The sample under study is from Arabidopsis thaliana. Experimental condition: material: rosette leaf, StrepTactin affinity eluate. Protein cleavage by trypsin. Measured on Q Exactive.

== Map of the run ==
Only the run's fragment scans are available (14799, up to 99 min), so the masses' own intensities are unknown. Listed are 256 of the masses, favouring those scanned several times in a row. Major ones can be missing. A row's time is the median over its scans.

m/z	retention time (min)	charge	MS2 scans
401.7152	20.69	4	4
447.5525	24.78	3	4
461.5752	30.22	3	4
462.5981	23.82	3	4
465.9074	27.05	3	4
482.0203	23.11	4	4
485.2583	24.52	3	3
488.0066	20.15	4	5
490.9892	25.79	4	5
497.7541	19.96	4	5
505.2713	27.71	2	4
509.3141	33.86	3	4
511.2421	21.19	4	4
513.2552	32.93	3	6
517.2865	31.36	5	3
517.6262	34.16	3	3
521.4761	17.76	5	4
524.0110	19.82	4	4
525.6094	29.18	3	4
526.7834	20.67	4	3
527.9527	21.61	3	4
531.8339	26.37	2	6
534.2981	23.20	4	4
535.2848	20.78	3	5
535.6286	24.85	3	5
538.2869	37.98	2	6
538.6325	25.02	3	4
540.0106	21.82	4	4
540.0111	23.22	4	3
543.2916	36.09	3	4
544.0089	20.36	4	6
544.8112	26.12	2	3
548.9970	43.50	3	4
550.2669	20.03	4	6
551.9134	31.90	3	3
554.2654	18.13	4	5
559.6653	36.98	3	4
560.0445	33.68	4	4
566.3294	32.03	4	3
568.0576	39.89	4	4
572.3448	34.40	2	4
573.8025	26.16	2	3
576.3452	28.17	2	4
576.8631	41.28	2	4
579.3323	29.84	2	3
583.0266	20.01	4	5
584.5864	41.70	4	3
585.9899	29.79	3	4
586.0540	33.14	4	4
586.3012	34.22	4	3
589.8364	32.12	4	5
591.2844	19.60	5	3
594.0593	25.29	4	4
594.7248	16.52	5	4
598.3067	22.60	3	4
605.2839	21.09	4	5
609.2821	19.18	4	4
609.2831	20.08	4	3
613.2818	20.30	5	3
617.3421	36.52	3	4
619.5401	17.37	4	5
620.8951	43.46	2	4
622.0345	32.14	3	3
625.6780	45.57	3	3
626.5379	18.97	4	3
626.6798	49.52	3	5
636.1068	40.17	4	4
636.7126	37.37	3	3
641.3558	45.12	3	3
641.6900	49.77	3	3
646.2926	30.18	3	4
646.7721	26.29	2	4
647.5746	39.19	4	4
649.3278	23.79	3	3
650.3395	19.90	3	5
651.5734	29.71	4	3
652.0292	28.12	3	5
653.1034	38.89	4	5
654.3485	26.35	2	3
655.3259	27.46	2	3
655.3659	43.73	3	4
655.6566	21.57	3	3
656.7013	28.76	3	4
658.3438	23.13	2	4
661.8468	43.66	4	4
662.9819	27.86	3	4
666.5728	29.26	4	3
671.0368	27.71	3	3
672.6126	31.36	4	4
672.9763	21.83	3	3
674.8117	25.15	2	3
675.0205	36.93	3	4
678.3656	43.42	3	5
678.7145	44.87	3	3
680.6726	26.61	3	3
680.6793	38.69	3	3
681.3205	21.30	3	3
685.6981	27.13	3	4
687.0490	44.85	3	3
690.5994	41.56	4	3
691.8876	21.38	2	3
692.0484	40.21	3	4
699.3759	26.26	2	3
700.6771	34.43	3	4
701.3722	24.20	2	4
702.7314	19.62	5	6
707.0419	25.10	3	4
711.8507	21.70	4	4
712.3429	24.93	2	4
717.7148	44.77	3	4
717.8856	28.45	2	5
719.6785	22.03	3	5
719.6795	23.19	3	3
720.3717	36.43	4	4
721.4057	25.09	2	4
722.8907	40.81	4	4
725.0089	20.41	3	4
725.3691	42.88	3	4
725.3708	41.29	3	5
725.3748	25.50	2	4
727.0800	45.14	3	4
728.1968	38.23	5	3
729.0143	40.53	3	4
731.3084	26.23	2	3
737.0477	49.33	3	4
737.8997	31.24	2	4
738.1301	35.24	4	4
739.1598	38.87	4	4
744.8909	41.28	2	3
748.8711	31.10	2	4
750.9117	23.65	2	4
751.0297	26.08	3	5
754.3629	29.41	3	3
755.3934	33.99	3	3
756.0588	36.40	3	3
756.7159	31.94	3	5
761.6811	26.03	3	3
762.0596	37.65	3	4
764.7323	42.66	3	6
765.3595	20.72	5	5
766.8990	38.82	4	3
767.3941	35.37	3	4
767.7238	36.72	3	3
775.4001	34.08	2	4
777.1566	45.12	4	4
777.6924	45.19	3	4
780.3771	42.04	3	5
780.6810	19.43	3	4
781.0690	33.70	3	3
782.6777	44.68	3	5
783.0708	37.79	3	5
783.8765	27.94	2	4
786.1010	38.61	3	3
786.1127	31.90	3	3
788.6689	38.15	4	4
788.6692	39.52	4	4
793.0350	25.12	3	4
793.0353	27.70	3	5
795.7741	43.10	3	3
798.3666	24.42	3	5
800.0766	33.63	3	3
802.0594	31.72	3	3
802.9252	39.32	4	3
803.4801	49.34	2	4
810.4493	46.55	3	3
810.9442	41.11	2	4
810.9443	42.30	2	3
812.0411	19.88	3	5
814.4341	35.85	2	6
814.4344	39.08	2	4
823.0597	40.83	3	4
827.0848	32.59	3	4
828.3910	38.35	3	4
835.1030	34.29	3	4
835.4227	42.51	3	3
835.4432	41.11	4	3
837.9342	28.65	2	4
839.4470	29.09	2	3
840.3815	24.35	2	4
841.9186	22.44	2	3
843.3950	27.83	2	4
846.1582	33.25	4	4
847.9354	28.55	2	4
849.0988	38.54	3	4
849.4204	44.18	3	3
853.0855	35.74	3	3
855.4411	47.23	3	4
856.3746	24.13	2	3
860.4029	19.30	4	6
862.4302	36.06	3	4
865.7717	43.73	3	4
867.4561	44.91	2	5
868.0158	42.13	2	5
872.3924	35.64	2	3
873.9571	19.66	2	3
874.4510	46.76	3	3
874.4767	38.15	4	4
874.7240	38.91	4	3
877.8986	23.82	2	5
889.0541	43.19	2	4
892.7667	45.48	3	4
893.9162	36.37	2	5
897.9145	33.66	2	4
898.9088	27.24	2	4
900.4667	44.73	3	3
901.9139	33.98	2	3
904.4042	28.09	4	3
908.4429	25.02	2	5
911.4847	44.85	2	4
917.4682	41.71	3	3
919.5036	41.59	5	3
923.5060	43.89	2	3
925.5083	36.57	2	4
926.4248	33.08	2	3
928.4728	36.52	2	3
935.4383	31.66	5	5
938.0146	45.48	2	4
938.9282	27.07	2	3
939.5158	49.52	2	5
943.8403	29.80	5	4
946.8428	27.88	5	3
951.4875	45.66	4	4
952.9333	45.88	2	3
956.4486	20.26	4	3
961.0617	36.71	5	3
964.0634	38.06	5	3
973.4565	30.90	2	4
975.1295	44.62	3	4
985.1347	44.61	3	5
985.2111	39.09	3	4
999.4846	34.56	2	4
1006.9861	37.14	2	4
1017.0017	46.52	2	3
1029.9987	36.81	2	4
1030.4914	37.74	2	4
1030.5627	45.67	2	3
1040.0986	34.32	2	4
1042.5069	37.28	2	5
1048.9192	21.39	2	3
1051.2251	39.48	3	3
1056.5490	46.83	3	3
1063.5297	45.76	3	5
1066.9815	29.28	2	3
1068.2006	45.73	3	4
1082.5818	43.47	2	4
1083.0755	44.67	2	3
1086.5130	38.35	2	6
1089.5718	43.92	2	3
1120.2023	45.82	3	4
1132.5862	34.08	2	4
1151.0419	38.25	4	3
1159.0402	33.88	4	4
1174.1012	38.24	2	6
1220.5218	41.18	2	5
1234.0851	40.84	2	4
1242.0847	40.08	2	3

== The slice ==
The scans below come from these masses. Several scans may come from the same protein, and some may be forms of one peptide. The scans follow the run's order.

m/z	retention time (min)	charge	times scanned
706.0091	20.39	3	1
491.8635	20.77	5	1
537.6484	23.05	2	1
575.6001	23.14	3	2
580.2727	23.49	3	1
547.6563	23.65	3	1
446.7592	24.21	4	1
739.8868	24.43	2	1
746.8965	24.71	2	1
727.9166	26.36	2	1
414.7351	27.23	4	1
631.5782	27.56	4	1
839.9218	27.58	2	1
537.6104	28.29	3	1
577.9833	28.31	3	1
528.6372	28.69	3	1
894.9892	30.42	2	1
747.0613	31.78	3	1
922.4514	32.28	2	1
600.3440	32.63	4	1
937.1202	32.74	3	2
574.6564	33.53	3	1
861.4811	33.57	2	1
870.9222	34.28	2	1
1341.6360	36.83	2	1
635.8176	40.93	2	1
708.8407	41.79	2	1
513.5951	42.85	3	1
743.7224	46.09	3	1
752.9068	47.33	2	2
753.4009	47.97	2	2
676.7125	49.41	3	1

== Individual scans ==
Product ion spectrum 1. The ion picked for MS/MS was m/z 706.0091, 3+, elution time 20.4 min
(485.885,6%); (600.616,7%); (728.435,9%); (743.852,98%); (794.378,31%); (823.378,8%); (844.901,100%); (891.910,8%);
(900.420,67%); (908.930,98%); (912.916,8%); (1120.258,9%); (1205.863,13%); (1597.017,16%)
Ion assignments: 743.852 y13^2, 794.378 y14^2, 844.901 y15^2, 908.930 y16^2, 900.420 y16-NH3^2
Match: IWQTTPANPEENETSSRR (low, 60%)

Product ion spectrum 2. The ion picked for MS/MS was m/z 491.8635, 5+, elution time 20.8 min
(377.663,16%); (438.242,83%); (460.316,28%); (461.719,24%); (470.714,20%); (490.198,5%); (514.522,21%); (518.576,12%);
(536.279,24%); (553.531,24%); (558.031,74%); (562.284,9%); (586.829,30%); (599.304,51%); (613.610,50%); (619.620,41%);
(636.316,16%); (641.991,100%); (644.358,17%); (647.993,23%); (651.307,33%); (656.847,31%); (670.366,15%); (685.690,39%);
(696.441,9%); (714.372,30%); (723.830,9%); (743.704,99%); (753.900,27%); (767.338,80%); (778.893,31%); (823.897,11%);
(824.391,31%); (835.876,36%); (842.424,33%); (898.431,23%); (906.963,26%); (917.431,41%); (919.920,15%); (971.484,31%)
Ion assignments: 460.316 y4, 696.441 y6, 656.847 y12^2, 438.242 y12^3, 714.372 y13^2, 778.893 y14^2, 562.284 y15^3, 906.963 y16^2, 971.484 y17^2, 647.993 y17^3, 685.690 y18^3, 743.704 y20^3
Match: IISSIEQKEDSRGNSDHVSIIK (high, 90%)

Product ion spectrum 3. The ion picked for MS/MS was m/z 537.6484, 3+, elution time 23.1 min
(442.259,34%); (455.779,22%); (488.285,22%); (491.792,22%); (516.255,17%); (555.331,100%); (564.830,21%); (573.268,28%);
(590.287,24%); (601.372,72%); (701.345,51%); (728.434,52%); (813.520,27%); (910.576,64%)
Ion assignments: 488.285 y4, 601.372 y5, 813.520 y7, 910.576 y8, 573.268 b5, 701.345 b6
Match: RTEEGKPLVLDVVR (high, 90%)

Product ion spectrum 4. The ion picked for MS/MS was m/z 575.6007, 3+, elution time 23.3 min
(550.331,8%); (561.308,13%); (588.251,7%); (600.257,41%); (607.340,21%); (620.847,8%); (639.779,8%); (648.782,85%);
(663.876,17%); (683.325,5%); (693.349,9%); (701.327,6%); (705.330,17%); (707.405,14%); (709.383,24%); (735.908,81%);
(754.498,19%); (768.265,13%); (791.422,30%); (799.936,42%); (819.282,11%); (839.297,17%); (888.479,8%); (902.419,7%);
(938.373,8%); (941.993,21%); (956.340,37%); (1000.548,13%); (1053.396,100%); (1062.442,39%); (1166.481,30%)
Ion assignments: 902.419 y8, 1062.442 y9, 600.257 y10^2, 648.782 y11^2, 705.330 y12^2, 639.779 y11-H2O^2, 768.265 internal-PHC[Carbamidomethyl]EED
Match: SDILPHC[Carbamidomethyl]EEDAVDPK (high, 90%)

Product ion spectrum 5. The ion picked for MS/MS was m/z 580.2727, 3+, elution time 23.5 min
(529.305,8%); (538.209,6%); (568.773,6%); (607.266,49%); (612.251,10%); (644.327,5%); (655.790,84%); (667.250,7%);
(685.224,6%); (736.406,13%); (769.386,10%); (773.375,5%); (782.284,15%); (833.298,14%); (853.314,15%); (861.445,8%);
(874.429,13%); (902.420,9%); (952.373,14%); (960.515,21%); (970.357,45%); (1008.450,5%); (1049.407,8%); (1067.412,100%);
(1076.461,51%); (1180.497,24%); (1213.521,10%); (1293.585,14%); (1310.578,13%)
Relative to scan 4, the neutral mass is about 14.02 Da heavier. Recurring here: scan 4's y8. Moved by the same mass, divided by the ion's charge: scan 4's y9 to 1076.461, y10^2 to 607.266, y11^2 to 655.790.
Ion assignments: 529.305 y5, 644.327 y6, 773.375 y7, 902.420 y8, 1076.461 y9, 1213.521 y10, 607.266 y10^2, 1310.578 y11, 655.790 y11^2, 538.209 internal-PHC[Propionamide]E, 782.284 internal-PHC[Propionamide]EED
Match: SDILPHC[Propionamide]EEDAVDPK (high, 90%)

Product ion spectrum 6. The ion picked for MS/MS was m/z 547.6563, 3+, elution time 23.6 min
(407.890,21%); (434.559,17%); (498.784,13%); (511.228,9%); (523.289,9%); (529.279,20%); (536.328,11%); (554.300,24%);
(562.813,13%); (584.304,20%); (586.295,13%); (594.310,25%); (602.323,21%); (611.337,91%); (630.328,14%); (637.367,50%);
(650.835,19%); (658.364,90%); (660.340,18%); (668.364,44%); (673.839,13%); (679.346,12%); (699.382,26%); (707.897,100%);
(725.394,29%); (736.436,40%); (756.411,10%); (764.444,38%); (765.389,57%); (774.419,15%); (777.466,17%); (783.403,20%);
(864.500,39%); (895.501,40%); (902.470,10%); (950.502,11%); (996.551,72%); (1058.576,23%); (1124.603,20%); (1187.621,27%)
Ion assignments: 536.328 y4, 637.367 y5, 736.436 y6, 864.500 y7, 1058.576 y9, 1187.621 y10, 594.310 y10^2, 658.364 y11^2, 707.897 y12^2, 764.444 y13^2, 777.466 b7, 699.382 y12-NH3^2
Match: ILVKEGHQVTLFTR (very high, 99%)

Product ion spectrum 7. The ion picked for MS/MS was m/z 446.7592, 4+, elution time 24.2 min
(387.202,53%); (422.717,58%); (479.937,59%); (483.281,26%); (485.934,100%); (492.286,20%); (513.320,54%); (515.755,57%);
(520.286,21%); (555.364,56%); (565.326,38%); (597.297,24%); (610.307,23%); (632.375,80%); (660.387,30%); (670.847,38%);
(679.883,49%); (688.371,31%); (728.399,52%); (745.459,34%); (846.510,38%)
Ion assignments: 632.375 y6, 745.459 y7, 846.510 y8, 492.286 y9^2, 679.883 y12^2, 728.399 y13^2, 485.934 y13^3, 688.371 b6, 520.286 b9^2, 483.281 y9-H2O^2
Match: SLKPFDLHTIGNSVKK (high, 90%)

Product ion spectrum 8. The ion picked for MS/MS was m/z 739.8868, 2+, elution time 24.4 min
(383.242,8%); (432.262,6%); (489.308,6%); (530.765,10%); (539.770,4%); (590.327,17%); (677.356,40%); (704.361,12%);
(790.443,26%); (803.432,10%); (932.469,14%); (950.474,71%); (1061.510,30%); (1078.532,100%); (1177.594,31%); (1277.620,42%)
Ion assignments: 590.327 y6, 677.356 y7, 790.443 y8, 950.474 y9, 1078.532 y10, 539.770 y10^2, 1177.594 y11, 932.469 y9-H2O, 1061.510 y10-NH3, 530.765 y10-H2O^2
Match: VTTVQC[Carbamidomethyl]LSGTGSLR (very high, 99%)

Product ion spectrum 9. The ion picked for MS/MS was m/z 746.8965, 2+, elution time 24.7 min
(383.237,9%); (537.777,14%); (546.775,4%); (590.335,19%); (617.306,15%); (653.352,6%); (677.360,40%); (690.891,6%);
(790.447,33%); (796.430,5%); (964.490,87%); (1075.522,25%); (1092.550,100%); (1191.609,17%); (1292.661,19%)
Against scan 8, the neutral mass is about 14.02 Da heavier. The peaks in common include that scan's y6, y7 and y8. Moved by the same mass, divided by the ion's charge: scan 8's y9 to 964.490, y10 to 1092.550, y10^2 to 546.775, y11 to 1191.609.
Ion assignments: 590.335 y6, 677.360 y7, 790.447 y8, 964.490 y9, 1092.550 y10, 546.775 y10^2, 1191.609 y11, 1292.661 y12, 1075.522 y10-NH3, 537.777 y10-H2O^2
Match: VTTVQC[Propionamide]LSGTGSLR (high, 90%)

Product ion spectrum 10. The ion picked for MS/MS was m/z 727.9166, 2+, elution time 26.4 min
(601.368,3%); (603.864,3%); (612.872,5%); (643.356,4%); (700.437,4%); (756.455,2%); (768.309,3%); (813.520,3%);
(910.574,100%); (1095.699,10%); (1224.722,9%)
Against scan 3, this peptide measures about 156.10 Da lighter. Recurring here: scan 3's y5, y7 and y8.
Ion assignments: 601.368 y5, 700.437 y6, 813.520 y7, 910.574 y8, 1095.699 y10, 1224.722 y11, 612.872 y11^2, 603.864 y11-H2O^2
Match: TEEGKPLVLDVVR (very high, 99%)

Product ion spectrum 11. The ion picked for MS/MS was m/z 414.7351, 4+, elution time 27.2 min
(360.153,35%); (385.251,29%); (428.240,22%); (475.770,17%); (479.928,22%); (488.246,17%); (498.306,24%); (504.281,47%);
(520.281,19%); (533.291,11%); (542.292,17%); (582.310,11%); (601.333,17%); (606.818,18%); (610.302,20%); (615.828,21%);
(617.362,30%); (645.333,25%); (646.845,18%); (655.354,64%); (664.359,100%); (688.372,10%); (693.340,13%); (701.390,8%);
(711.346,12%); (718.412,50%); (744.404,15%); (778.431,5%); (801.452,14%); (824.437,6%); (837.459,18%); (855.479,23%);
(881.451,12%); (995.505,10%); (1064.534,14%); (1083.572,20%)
Relative to scan 7, this peptide measures about 128.10 Da lighter. The peaks in common include that scan's b6 and b9^2. Moved by the same mass, divided by the ion's charge: scan 7's y6 to 504.281 (y5 here), y7 to 617.362 (y6 here), y8 to 718.412 (y7 here), y9^2 to 428.240 (y8^2 here), y12^2 to 615.828 (y11^2 here).
Ion assignments: 504.281 y5, 617.362 y6, 718.412 y7, 855.479 y8, 428.240 y8^2, 1083.572 y10, 542.292 y10^2, 615.828 y11^2, 664.359 y12^2, 688.372 b6, 801.452 b7, 520.281 b9^2, 701.390 y7-NH3, 837.459 y8-H2O, 475.770 y9-H2O^2, 533.291 y10-H2O^2, 606.818 y11-H2O^2, 655.354 y12-H2O^2, 610.302 internal-PFDLH, 711.346 internal-PFDLHT
Match: SLKPFDLHTIGNSVK (very high, 99%)

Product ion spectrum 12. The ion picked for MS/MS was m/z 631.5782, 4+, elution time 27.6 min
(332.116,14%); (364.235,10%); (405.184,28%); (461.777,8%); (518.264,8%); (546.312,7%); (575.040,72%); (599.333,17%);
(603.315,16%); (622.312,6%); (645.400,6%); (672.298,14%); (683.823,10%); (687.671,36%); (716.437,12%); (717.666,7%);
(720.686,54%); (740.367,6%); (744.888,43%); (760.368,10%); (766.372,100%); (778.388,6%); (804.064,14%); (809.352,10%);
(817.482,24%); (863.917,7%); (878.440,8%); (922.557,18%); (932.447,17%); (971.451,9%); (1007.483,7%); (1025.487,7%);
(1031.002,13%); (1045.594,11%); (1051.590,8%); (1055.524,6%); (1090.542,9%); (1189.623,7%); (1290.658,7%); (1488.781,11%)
Ion assignments: 1090.542 y8, 1189.623 y9, 1290.658 y10, 1488.781 y12, 744.888 y12^2, 1031.002 y17^2, 687.671 y17^3, 720.686 y18^3, 766.372 y19^3, 804.064 y20^3, 364.235 b3, 518.264 b9^2
Match: IIHVGERDDPTTVIEREEWTK (high, 90%)

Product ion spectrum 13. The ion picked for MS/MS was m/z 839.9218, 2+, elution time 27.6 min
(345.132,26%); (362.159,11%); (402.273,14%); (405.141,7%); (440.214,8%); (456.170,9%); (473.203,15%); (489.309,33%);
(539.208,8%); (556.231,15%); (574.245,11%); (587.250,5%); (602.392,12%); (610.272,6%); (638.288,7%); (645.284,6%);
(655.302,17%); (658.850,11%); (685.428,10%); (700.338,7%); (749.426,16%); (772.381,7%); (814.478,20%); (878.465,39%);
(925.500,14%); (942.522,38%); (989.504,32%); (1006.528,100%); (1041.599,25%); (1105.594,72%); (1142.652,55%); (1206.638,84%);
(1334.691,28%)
Ion assignments: 402.273 y4, 489.309 y5, 602.392 y6, 749.426 y7, 878.465 y8, 1006.528 y9, 1105.594 y10, 1206.638 y11, 1334.691 y12, 473.203 b4, 574.245 b5, 685.428 y7-CH4SO, 989.504 y9-NH3, 1041.599 y10-CH4SO, 1142.652 y11-CH4SO, 658.850 y12-H2O^2, 456.170 b4-NH3, 556.231 b5-H2O, 655.302 b6-H2O
Match: TNEQTVQEM[Oxidation]LSLAAK (very high, 99%)

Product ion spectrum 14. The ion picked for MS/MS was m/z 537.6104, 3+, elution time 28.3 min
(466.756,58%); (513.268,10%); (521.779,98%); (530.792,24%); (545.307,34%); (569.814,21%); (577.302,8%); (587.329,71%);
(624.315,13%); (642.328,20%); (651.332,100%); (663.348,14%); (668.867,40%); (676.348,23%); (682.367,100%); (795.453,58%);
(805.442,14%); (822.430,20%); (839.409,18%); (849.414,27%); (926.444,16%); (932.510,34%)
Ion assignments: 545.307 y4, 682.367 y5, 795.453 y6, 932.510 y7, 466.756 y7^2, 530.792 y8^2, 587.329 y9^2, 668.867 y10^2, 521.779 y8-H2O^2
Match: [Gln->pyro-Glu]-QYYLQHIHELQR (very high, 99%)

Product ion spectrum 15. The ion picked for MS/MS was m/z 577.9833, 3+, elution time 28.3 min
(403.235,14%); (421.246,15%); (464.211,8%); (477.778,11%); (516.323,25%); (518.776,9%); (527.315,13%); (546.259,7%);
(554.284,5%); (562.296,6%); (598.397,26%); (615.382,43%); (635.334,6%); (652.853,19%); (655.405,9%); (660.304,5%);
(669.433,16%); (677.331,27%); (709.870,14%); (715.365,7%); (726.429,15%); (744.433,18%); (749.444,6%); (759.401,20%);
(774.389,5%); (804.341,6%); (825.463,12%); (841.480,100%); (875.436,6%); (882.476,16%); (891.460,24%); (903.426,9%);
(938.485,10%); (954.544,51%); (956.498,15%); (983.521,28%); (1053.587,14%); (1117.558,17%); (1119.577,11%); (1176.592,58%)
Ion assignments: 403.235 y3, 516.323 y4, 615.382 y5, 744.433 y6, 841.480 y7, 421.246 y7^2, 956.498 y8, 1119.577 y9, 1176.592 y10, 652.853 y11^2, 709.870 y12^2, 759.401 y13^2, 891.460 b8, 1117.558 b10, 726.429 y6-H2O, 938.485 y8-H2O, 554.284 internal-PEVID
Match: TLVNKGYDPEVIDIR (very high, 99%)

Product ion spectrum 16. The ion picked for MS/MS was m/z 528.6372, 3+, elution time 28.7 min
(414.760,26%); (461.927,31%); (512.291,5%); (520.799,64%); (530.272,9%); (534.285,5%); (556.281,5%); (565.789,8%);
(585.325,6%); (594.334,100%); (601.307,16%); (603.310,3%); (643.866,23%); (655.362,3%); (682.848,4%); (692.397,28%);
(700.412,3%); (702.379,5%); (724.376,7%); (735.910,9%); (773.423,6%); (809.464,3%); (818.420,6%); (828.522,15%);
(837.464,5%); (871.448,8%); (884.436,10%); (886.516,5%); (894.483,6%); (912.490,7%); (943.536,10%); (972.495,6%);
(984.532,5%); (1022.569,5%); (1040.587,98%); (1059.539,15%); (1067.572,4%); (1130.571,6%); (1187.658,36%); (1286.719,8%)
Ion assignments: 414.760 y7^2, 943.536 y8, 1040.587 y9, 520.799 y9^2, 1187.658 y10, 594.334 y10^2, 1286.719 y11, 643.866 y11^2, 692.397 y12^2, 735.910 y13^2, 1022.569 y9-H2O, 512.291 y9-NH3^2, 585.325 y10-H2O^2, 556.281 internal-PVFPD, 724.376 internal-PDNRLQ
Match: ISPVFPDNRLQIGK (very high, 99%)

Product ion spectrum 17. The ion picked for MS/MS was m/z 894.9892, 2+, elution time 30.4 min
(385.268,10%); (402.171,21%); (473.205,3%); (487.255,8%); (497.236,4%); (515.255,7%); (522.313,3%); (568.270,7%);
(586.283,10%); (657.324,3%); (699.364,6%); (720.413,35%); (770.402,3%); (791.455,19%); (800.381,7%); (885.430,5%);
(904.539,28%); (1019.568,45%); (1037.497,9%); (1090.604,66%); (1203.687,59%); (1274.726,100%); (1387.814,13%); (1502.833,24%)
Ion assignments: 522.313 y4, 720.413 y6, 791.455 y7, 904.539 y8, 1019.568 y9, 1090.604 y10, 1203.687 y11, 1274.726 y12, 1387.814 y13, 1502.833 y14, 515.255 b5, 586.283 b6, 699.364 b7, 770.402 b8, 885.430 b9, 497.236 b5-H2O, 568.270 b6-H2O, 487.255 a5
Match: SAQDIALADLAPTHPIR (very high, 99%)

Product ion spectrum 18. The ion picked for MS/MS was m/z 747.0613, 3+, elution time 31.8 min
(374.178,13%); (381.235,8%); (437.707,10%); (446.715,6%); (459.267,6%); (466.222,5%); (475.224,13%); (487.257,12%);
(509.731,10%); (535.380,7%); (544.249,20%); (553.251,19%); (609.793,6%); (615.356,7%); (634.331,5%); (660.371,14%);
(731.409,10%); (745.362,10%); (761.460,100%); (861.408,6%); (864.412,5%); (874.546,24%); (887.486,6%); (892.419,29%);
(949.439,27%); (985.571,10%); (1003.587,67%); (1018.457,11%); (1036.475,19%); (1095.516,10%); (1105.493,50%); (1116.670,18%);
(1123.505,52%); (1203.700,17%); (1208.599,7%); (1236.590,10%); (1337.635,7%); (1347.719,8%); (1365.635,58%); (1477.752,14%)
Ion assignments: 761.460 y6, 381.235 y6^2, 874.546 y7, 1003.587 y8, 1116.670 y9, 1203.700 y10, 892.419 b8, 446.715 b8^2, 949.439 b9, 475.224 b9^2, 1036.475 b10, 1123.505 b11, 1236.590 b12, 1365.635 b13, 985.571 y8-H2O, 745.362 b7-H2O, 437.707 b8-H2O^2, 466.222 b9-H2O^2, 1018.457 b10-H2O, 509.731 b10-H2O^2, 1105.493 b11-H2O, 553.251 b11-H2O^2, 609.793 b12-H2O^2, 1095.516 a11, 1208.599 a12, 1337.635 a13, 487.257 internal-IPEF, 615.356 internal-PEFLK
Match: RPSSSFTEGSSIEIPEFLKK (high, 90%)

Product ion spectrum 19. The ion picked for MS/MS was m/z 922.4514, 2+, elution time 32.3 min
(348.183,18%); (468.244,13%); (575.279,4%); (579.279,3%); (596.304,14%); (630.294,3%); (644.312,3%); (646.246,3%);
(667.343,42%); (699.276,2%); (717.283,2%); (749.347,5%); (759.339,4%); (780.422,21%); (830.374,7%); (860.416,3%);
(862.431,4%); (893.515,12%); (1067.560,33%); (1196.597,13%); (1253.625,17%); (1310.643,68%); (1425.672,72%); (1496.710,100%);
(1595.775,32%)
Ion assignments: 468.244 y4, 596.304 y5, 667.343 y6, 780.422 y7, 893.515 y8, 1067.560 y9, 1196.597 y10, 1253.625 y11, 1310.643 y12, 1425.672 y13, 1496.710 y14, 1595.775 y15, 579.279 y5-NH3, 630.294 b7-H2O, 759.339 b8-H2O
Match: TFVADGGEC[Propionamide]LIAQSYAK (high, 90%)

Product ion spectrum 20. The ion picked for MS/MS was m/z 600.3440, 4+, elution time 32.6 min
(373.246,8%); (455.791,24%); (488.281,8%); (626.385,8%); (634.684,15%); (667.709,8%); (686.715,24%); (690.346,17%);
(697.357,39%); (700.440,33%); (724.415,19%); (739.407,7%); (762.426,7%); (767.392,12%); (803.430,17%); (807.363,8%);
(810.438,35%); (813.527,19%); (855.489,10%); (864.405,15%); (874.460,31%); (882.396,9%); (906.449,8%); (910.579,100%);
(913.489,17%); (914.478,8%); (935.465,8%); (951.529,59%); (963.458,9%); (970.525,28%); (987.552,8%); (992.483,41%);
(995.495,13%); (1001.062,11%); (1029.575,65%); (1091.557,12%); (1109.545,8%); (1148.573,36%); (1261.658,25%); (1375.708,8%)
Relative to scan 3, this peptide measures about 787.42 Da heavier. Shared peaks include scan 3's y4, y7 and y8.
Ion assignments: 488.281 y4, 700.440 y6, 813.527 y7, 910.579 y8, 455.791 y8^2, 951.529 y17^2, 634.684 y17^3, 1001.062 y18^2, 667.709 y18^3, 1029.575 y19^2, 686.715 y19^3, 724.415 y20^3, 762.426 y21^3
Match: INLGVGAYRTEEGKPLVLDVVR (high, 90%)

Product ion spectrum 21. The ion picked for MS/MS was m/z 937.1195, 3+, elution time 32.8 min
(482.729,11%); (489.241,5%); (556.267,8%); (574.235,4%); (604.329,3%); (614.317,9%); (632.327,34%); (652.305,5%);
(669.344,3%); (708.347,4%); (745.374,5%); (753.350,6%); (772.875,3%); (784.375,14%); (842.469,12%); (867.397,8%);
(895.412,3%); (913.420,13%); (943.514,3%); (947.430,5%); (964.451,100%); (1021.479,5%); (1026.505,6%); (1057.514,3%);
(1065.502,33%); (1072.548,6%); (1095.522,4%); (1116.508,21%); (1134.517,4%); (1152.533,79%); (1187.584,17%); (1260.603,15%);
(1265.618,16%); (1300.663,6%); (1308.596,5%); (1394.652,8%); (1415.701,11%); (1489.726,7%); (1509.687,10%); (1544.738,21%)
Ion assignments: 489.241 y4, 652.305 y5, 753.350 y6, 867.397 y7, 964.451 y8, 482.729 y8^2, 1065.502 y9, 1152.533 y10, 1265.618 y11, 1394.652 y12, 1509.687 y13, 632.327 b6, 842.469 b8, 943.514 b9, 1072.548 b10, 1187.584 b11, 1300.663 b12, 1415.701 b13, 708.347 b13^2, 1544.738 b14, 772.875 b14^2, 947.430 y8-NH3, 1134.517 y10-H2O, 614.317 b6-H2O, 604.329 a6, 556.267 internal-PITED, 669.344 internal-PITEDL
Match: KETSSVPITEDLDELSTPNTYNEAR (very high, 99%)

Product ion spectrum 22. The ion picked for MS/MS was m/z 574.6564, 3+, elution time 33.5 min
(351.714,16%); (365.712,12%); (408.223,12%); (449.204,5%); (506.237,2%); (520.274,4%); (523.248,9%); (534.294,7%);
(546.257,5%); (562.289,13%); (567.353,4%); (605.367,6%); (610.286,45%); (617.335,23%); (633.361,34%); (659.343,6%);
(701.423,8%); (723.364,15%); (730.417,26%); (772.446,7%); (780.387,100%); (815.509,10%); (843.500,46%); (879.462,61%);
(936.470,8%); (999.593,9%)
Ion assignments: 408.223 y3, 523.248 y4, 610.286 y5, 723.364 y6, 780.387 y7, 879.462 y8, 520.274 b4, 633.361 b5, 730.417 b6, 365.712 b6^2, 843.500 b7, 999.593 b9, 605.367 a5, 815.509 a7, 534.294 internal-KEYI, 567.353 internal-PIVGIS
Match: VKEYIPIVGISDFNK (very high, 99%)

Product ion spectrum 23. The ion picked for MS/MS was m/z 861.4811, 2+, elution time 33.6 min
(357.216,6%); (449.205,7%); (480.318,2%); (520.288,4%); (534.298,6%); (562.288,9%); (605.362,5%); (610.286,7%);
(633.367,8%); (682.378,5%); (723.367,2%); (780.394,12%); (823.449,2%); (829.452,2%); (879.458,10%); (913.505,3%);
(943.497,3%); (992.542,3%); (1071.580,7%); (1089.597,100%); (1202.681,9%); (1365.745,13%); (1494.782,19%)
The same neutral mass as scan 22, at another charge and at about the same time. Recurring here: scan 22's b5, y5, y6, y7 and y8.
Ion assignments: 610.286 y5, 723.367 y6, 780.394 y7, 879.458 y8, 992.542 y9, 1089.597 y10, 1202.681 y11, 1365.745 y12, 1494.782 y13, 357.216 b3, 633.367 b5, 1071.580 y10-H2O, 480.318 internal-PIVGI
Match: VKEYIPIVGISDFNK (very high, 99%)

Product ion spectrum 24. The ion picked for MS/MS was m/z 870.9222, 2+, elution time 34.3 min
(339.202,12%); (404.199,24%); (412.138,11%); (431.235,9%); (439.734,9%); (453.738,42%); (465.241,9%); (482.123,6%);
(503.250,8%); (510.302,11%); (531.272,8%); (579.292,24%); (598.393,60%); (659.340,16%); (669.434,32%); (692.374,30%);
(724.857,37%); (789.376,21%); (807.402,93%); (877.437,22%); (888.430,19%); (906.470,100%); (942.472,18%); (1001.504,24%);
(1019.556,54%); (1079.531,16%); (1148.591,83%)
Ion assignments: nothing assigned
Match: no reliable match

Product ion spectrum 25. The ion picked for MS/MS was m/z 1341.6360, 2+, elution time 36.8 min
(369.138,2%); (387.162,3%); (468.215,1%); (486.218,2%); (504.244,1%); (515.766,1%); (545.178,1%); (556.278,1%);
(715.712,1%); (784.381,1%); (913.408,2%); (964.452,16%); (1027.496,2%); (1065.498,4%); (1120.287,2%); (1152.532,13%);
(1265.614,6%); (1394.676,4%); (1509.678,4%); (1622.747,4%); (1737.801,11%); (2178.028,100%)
Ion assignments: 964.452 y8, 1065.498 y9, 1152.532 y10, 1265.614 y11, 1394.676 y12, 1509.678 y13, 1737.801 y15, 2178.028 y19, 486.218 b5-H2O
Match: ETSSVPITEDLDELSTPNTYNEAR as its M+1 isotope (high, 90%)

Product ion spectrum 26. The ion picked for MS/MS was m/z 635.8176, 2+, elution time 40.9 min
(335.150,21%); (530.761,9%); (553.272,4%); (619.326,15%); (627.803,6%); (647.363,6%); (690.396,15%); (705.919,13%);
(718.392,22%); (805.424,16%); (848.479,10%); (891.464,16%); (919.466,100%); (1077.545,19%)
Ion assignments: 619.326 b5, 718.392 b6, 805.424 b7, 919.466 b8, 553.272 b9^2, 690.396 a6
Match: LRDFSVSNWF (very high, 99%)

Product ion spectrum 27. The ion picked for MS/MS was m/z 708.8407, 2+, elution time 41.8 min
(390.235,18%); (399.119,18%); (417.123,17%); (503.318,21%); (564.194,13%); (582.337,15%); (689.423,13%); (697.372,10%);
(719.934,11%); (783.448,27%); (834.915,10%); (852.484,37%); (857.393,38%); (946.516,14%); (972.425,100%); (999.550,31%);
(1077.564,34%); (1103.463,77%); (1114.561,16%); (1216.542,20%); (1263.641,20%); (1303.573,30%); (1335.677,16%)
Ion assignments: 582.337 y4, 857.393 y6, 972.425 y7, 1103.463 y8, 1216.542 y9, 1303.573 y10
Match: LSLMDC[Carbamidomethyl]DFFIR (very high, 99%)

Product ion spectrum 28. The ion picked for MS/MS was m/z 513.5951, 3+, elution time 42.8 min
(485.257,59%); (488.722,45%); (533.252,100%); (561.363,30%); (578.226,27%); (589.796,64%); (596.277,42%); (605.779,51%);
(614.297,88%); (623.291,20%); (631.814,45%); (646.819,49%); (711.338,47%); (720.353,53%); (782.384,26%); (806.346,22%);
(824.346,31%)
Ion assignments: 485.257 y3, 824.346 y6, 533.252 y9^2, 589.796 y10^2, 646.819 y11^2, 720.353 y12^2, 806.346 y6-H2O, 488.722 y8-H2O^2, 711.338 y12-H2O^2
Match: VFNLAGLSVEYFR with an aluminium ion in place of three protons (+23.958 Da) (unlocalised) (high, 90%)

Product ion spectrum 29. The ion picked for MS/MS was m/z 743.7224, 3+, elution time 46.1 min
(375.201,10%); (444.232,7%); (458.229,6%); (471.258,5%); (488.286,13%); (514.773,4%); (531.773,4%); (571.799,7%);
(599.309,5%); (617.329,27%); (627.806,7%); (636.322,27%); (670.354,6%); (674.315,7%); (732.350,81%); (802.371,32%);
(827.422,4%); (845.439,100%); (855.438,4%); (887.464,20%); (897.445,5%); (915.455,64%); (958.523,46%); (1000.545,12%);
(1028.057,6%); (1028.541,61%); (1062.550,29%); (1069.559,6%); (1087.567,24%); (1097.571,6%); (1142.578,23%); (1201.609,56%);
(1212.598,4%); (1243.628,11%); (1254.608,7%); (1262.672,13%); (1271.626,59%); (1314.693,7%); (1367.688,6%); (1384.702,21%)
Ion assignments: 375.201 y3, 488.286 y4, 617.329 y5, 732.350 y6, 845.439 y7, 958.523 y8, 1087.567 y9, 1201.609 y10, 1314.693 y11, 1028.057 y17^2, 674.315 b6, 802.371 b7, 915.455 b8, 458.229 b8^2, 1028.541 b9, 514.773 b9^2, 1142.578 b10, 571.799 b10^2, 1271.626 b11, 636.322 b11^2, 1384.702 b12, 471.258 y4-NH3, 599.309 y5-H2O, 827.422 y7-H2O, 1069.559 y9-H2O, 1062.550 y18-H2O^2, 897.445 b8-H2O, 1254.608 b11-NH3, 627.806 b11-NH3^2, 1367.688 b12-NH3, 887.464 a8, 1000.545 a9, 1243.628 a11
Match: SSIDRDQLLNELLDEIAER (very high, 99%)

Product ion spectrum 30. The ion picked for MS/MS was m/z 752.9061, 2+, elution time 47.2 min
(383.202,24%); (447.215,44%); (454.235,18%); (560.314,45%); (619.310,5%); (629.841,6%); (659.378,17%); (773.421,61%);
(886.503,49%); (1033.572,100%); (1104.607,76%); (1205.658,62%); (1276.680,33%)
Ion assignments: 447.215 y4, 560.314 y5, 659.378 y6, 773.421 y7, 886.503 y8, 1033.572 y9, 1104.607 y10, 1205.658 y11, 1276.680 y12, 619.310 b6, 629.841 y12-H2O^2, 454.235 b5-H2O
Match: DLATAFLNVLGNEK (very high, 99%)

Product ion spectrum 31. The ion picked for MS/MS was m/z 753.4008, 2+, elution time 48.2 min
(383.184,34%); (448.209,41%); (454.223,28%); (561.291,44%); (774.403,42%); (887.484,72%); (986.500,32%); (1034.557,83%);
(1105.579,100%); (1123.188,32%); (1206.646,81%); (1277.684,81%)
Relative to scan 30, the neutral mass is about 0.99 Da heavier. Moved by the same mass: that scan's y4 to 448.209, y5 to 561.291, y7 to 774.403, y8 to 887.484, y9 to 1034.557.
Ion assignments: 448.209 y4, 561.291 y5, 774.403 y7, 887.484 y8, 1034.557 y9, 1105.579 y10, 1206.646 y11, 1277.684 y12, 454.223 b5-H2O
Match: DLATAFLNVLGN[Deamidated]EK (high, 95%)

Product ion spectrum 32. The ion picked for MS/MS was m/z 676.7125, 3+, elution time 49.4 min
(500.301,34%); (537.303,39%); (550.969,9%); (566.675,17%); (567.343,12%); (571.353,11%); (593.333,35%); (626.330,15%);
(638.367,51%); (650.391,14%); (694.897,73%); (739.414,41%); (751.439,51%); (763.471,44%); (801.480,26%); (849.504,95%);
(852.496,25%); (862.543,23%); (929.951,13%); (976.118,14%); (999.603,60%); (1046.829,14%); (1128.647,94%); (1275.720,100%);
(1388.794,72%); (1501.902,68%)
Ion assignments: 537.303 y4, 650.391 y5, 763.471 y6, 862.543 y7, 999.603 y8, 500.301 y8^2, 1128.647 y9, 1275.720 y10, 638.367 y10^2, 1388.794 y11, 694.897 y11^2, 1501.902 y12, 751.439 y12^2, 849.504 y14^2, 566.675 y14^3
Match: SENPVILFEHVLLYNLK (very high, 99%)

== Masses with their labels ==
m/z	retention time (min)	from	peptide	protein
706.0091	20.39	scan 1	IWQTTPANPEENETSSRR (uncertain)	Serine-threonine kinase receptor-associated protein (Q9SSS7), if the peptide is right
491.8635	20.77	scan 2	IISSIEQKEDSRGNSDHVSIIK	GRF5
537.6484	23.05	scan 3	RTEEGKPLVLDVVR	ASP2 (or a close relative)
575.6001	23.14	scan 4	SDILPHC[Carbamidomethyl]EEDAVDPK	CSP41B
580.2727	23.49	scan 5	SDILPHC[Propionamide]EEDAVDPK	CSP41B
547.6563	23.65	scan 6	ILVKEGHQVTLFTR	CSP41B
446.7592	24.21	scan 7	SLKPFDLHTIGNSVKK	PDH-E1 BETA
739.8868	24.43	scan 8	VTTVQC[Carbamidomethyl]LSGTGSLR	ASP2
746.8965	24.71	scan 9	VTTVQC[Propionamide]LSGTGSLR	ASP2
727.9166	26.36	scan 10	TEEGKPLVLDVVR	ASP2 (or a close relative)
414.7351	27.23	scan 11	SLKPFDLHTIGNSVK	PDH-E1 BETA
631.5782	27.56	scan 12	IIHVGERDDPTTVIEREEWTK	PTAC6
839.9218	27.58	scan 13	TNEQTVQEM[Oxidation]LSLAAK	RPN11
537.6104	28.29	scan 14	[Gln->pyro-Glu]-QYYLQHIHELQR	RPT6A
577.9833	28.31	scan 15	TLVNKGYDPEVIDIR	PDH-E1 BETA (or a close relative)
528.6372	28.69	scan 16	ISPVFPDNRLQIGK	FTSZ2-2
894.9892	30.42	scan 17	SAQDIALADLAPTHPIR	GRF5 (or a close relative)
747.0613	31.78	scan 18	RPSSSFTEGSSIEIPEFLKK	FTSZ2-2
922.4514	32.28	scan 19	TFVADGGEC[Propionamide]LIAQSYAK	ASP2
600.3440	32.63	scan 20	INLGVGAYRTEEGKPLVLDVVR	ASP2
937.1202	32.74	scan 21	KETSSVPITEDLDELSTPNTYNEAR	FTSZ2-2
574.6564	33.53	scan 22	VKEYIPIVGISDFNK	ASP2
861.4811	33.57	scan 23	VKEYIPIVGISDFNK	ASP2
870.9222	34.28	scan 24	unassigned	-
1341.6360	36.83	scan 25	ETSSVPITEDLDELSTPNTYNEAR as its M+1 isotope	FTSZ2-2
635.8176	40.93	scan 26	LRDFSVSNWF	PTAC6
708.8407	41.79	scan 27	LSLMDC[Carbamidomethyl]DFFIR	PTAC6
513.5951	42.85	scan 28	VFNLAGLSVEYFR with an aluminium ion in place of three protons (+23.958 Da) (unlocalised)	ASP2
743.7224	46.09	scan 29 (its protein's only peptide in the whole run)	SSIDRDQLLNELLDEIAER	MDC12.19 (rests on one peptide)
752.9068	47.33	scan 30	DLATAFLNVLGNEK	CSP41B
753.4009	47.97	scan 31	DLATAFLNVLGN[Deamidated]EK	CSP41B
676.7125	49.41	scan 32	SENPVILFEHVLLYNLK	PDH-E1 BETA (or a close relative)

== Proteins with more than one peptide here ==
- Scans 2 and 17: 2 peptides of 14-3-3-like protein GF14 upsilon (GRF5, P42645). These scans cover residues 67-88 and 159-175 of its 268 residues. 1 of the peptides could also come from a close relative.
- Scans 3, 8, 9, 10, 19, 20, 22, 23 and 28: 7 peptides of Aspartate aminotransferase, cytoplasmic isozyme 1 (ASP2, P46645). These scans cover residues 32-53, 66-80, 99-112, 140-152 and 235-251 of its 405 residues. 2 of the peptides could also come from a close relative.
- Scans 4, 5, 6, 30 and 31: 3 peptides of Chloroplast stem-loop binding protein of 41 kDa b, chloroplastic (CSP41B, Q9SA52). These scans cover residues 72-85, 170-184 and 252-265 of its 378 residues.
- Scans 7, 11, 15 and 32: 4 peptides of Pyruvate dehydrogenase E1 component subunit beta-2, chloroplastic (PDH-E1 BETA, Q9C6Z3). These scans cover residues 246-262 and 304-334 of its 406 residues. 2 of the peptides could also come from a close relative.
- Scans 12, 26 and 27: 3 peptides of PLASTID TRANSCRIPTIONALLY ACTIVE protein 6, chloroplastic (PTAC6, Q9XI19). These scans cover residues 138-148, 287-307 and 319-328 of its 328 residues.
- Scans 16, 18, 21 and 25: 4 peptides of Cell division protein FtsZ homolog 2-2, chloroplastic (FTSZ2-2, Q9LXJ0). These scans cover residues 92-116, 155-168 and 445-464 of its 473 residues.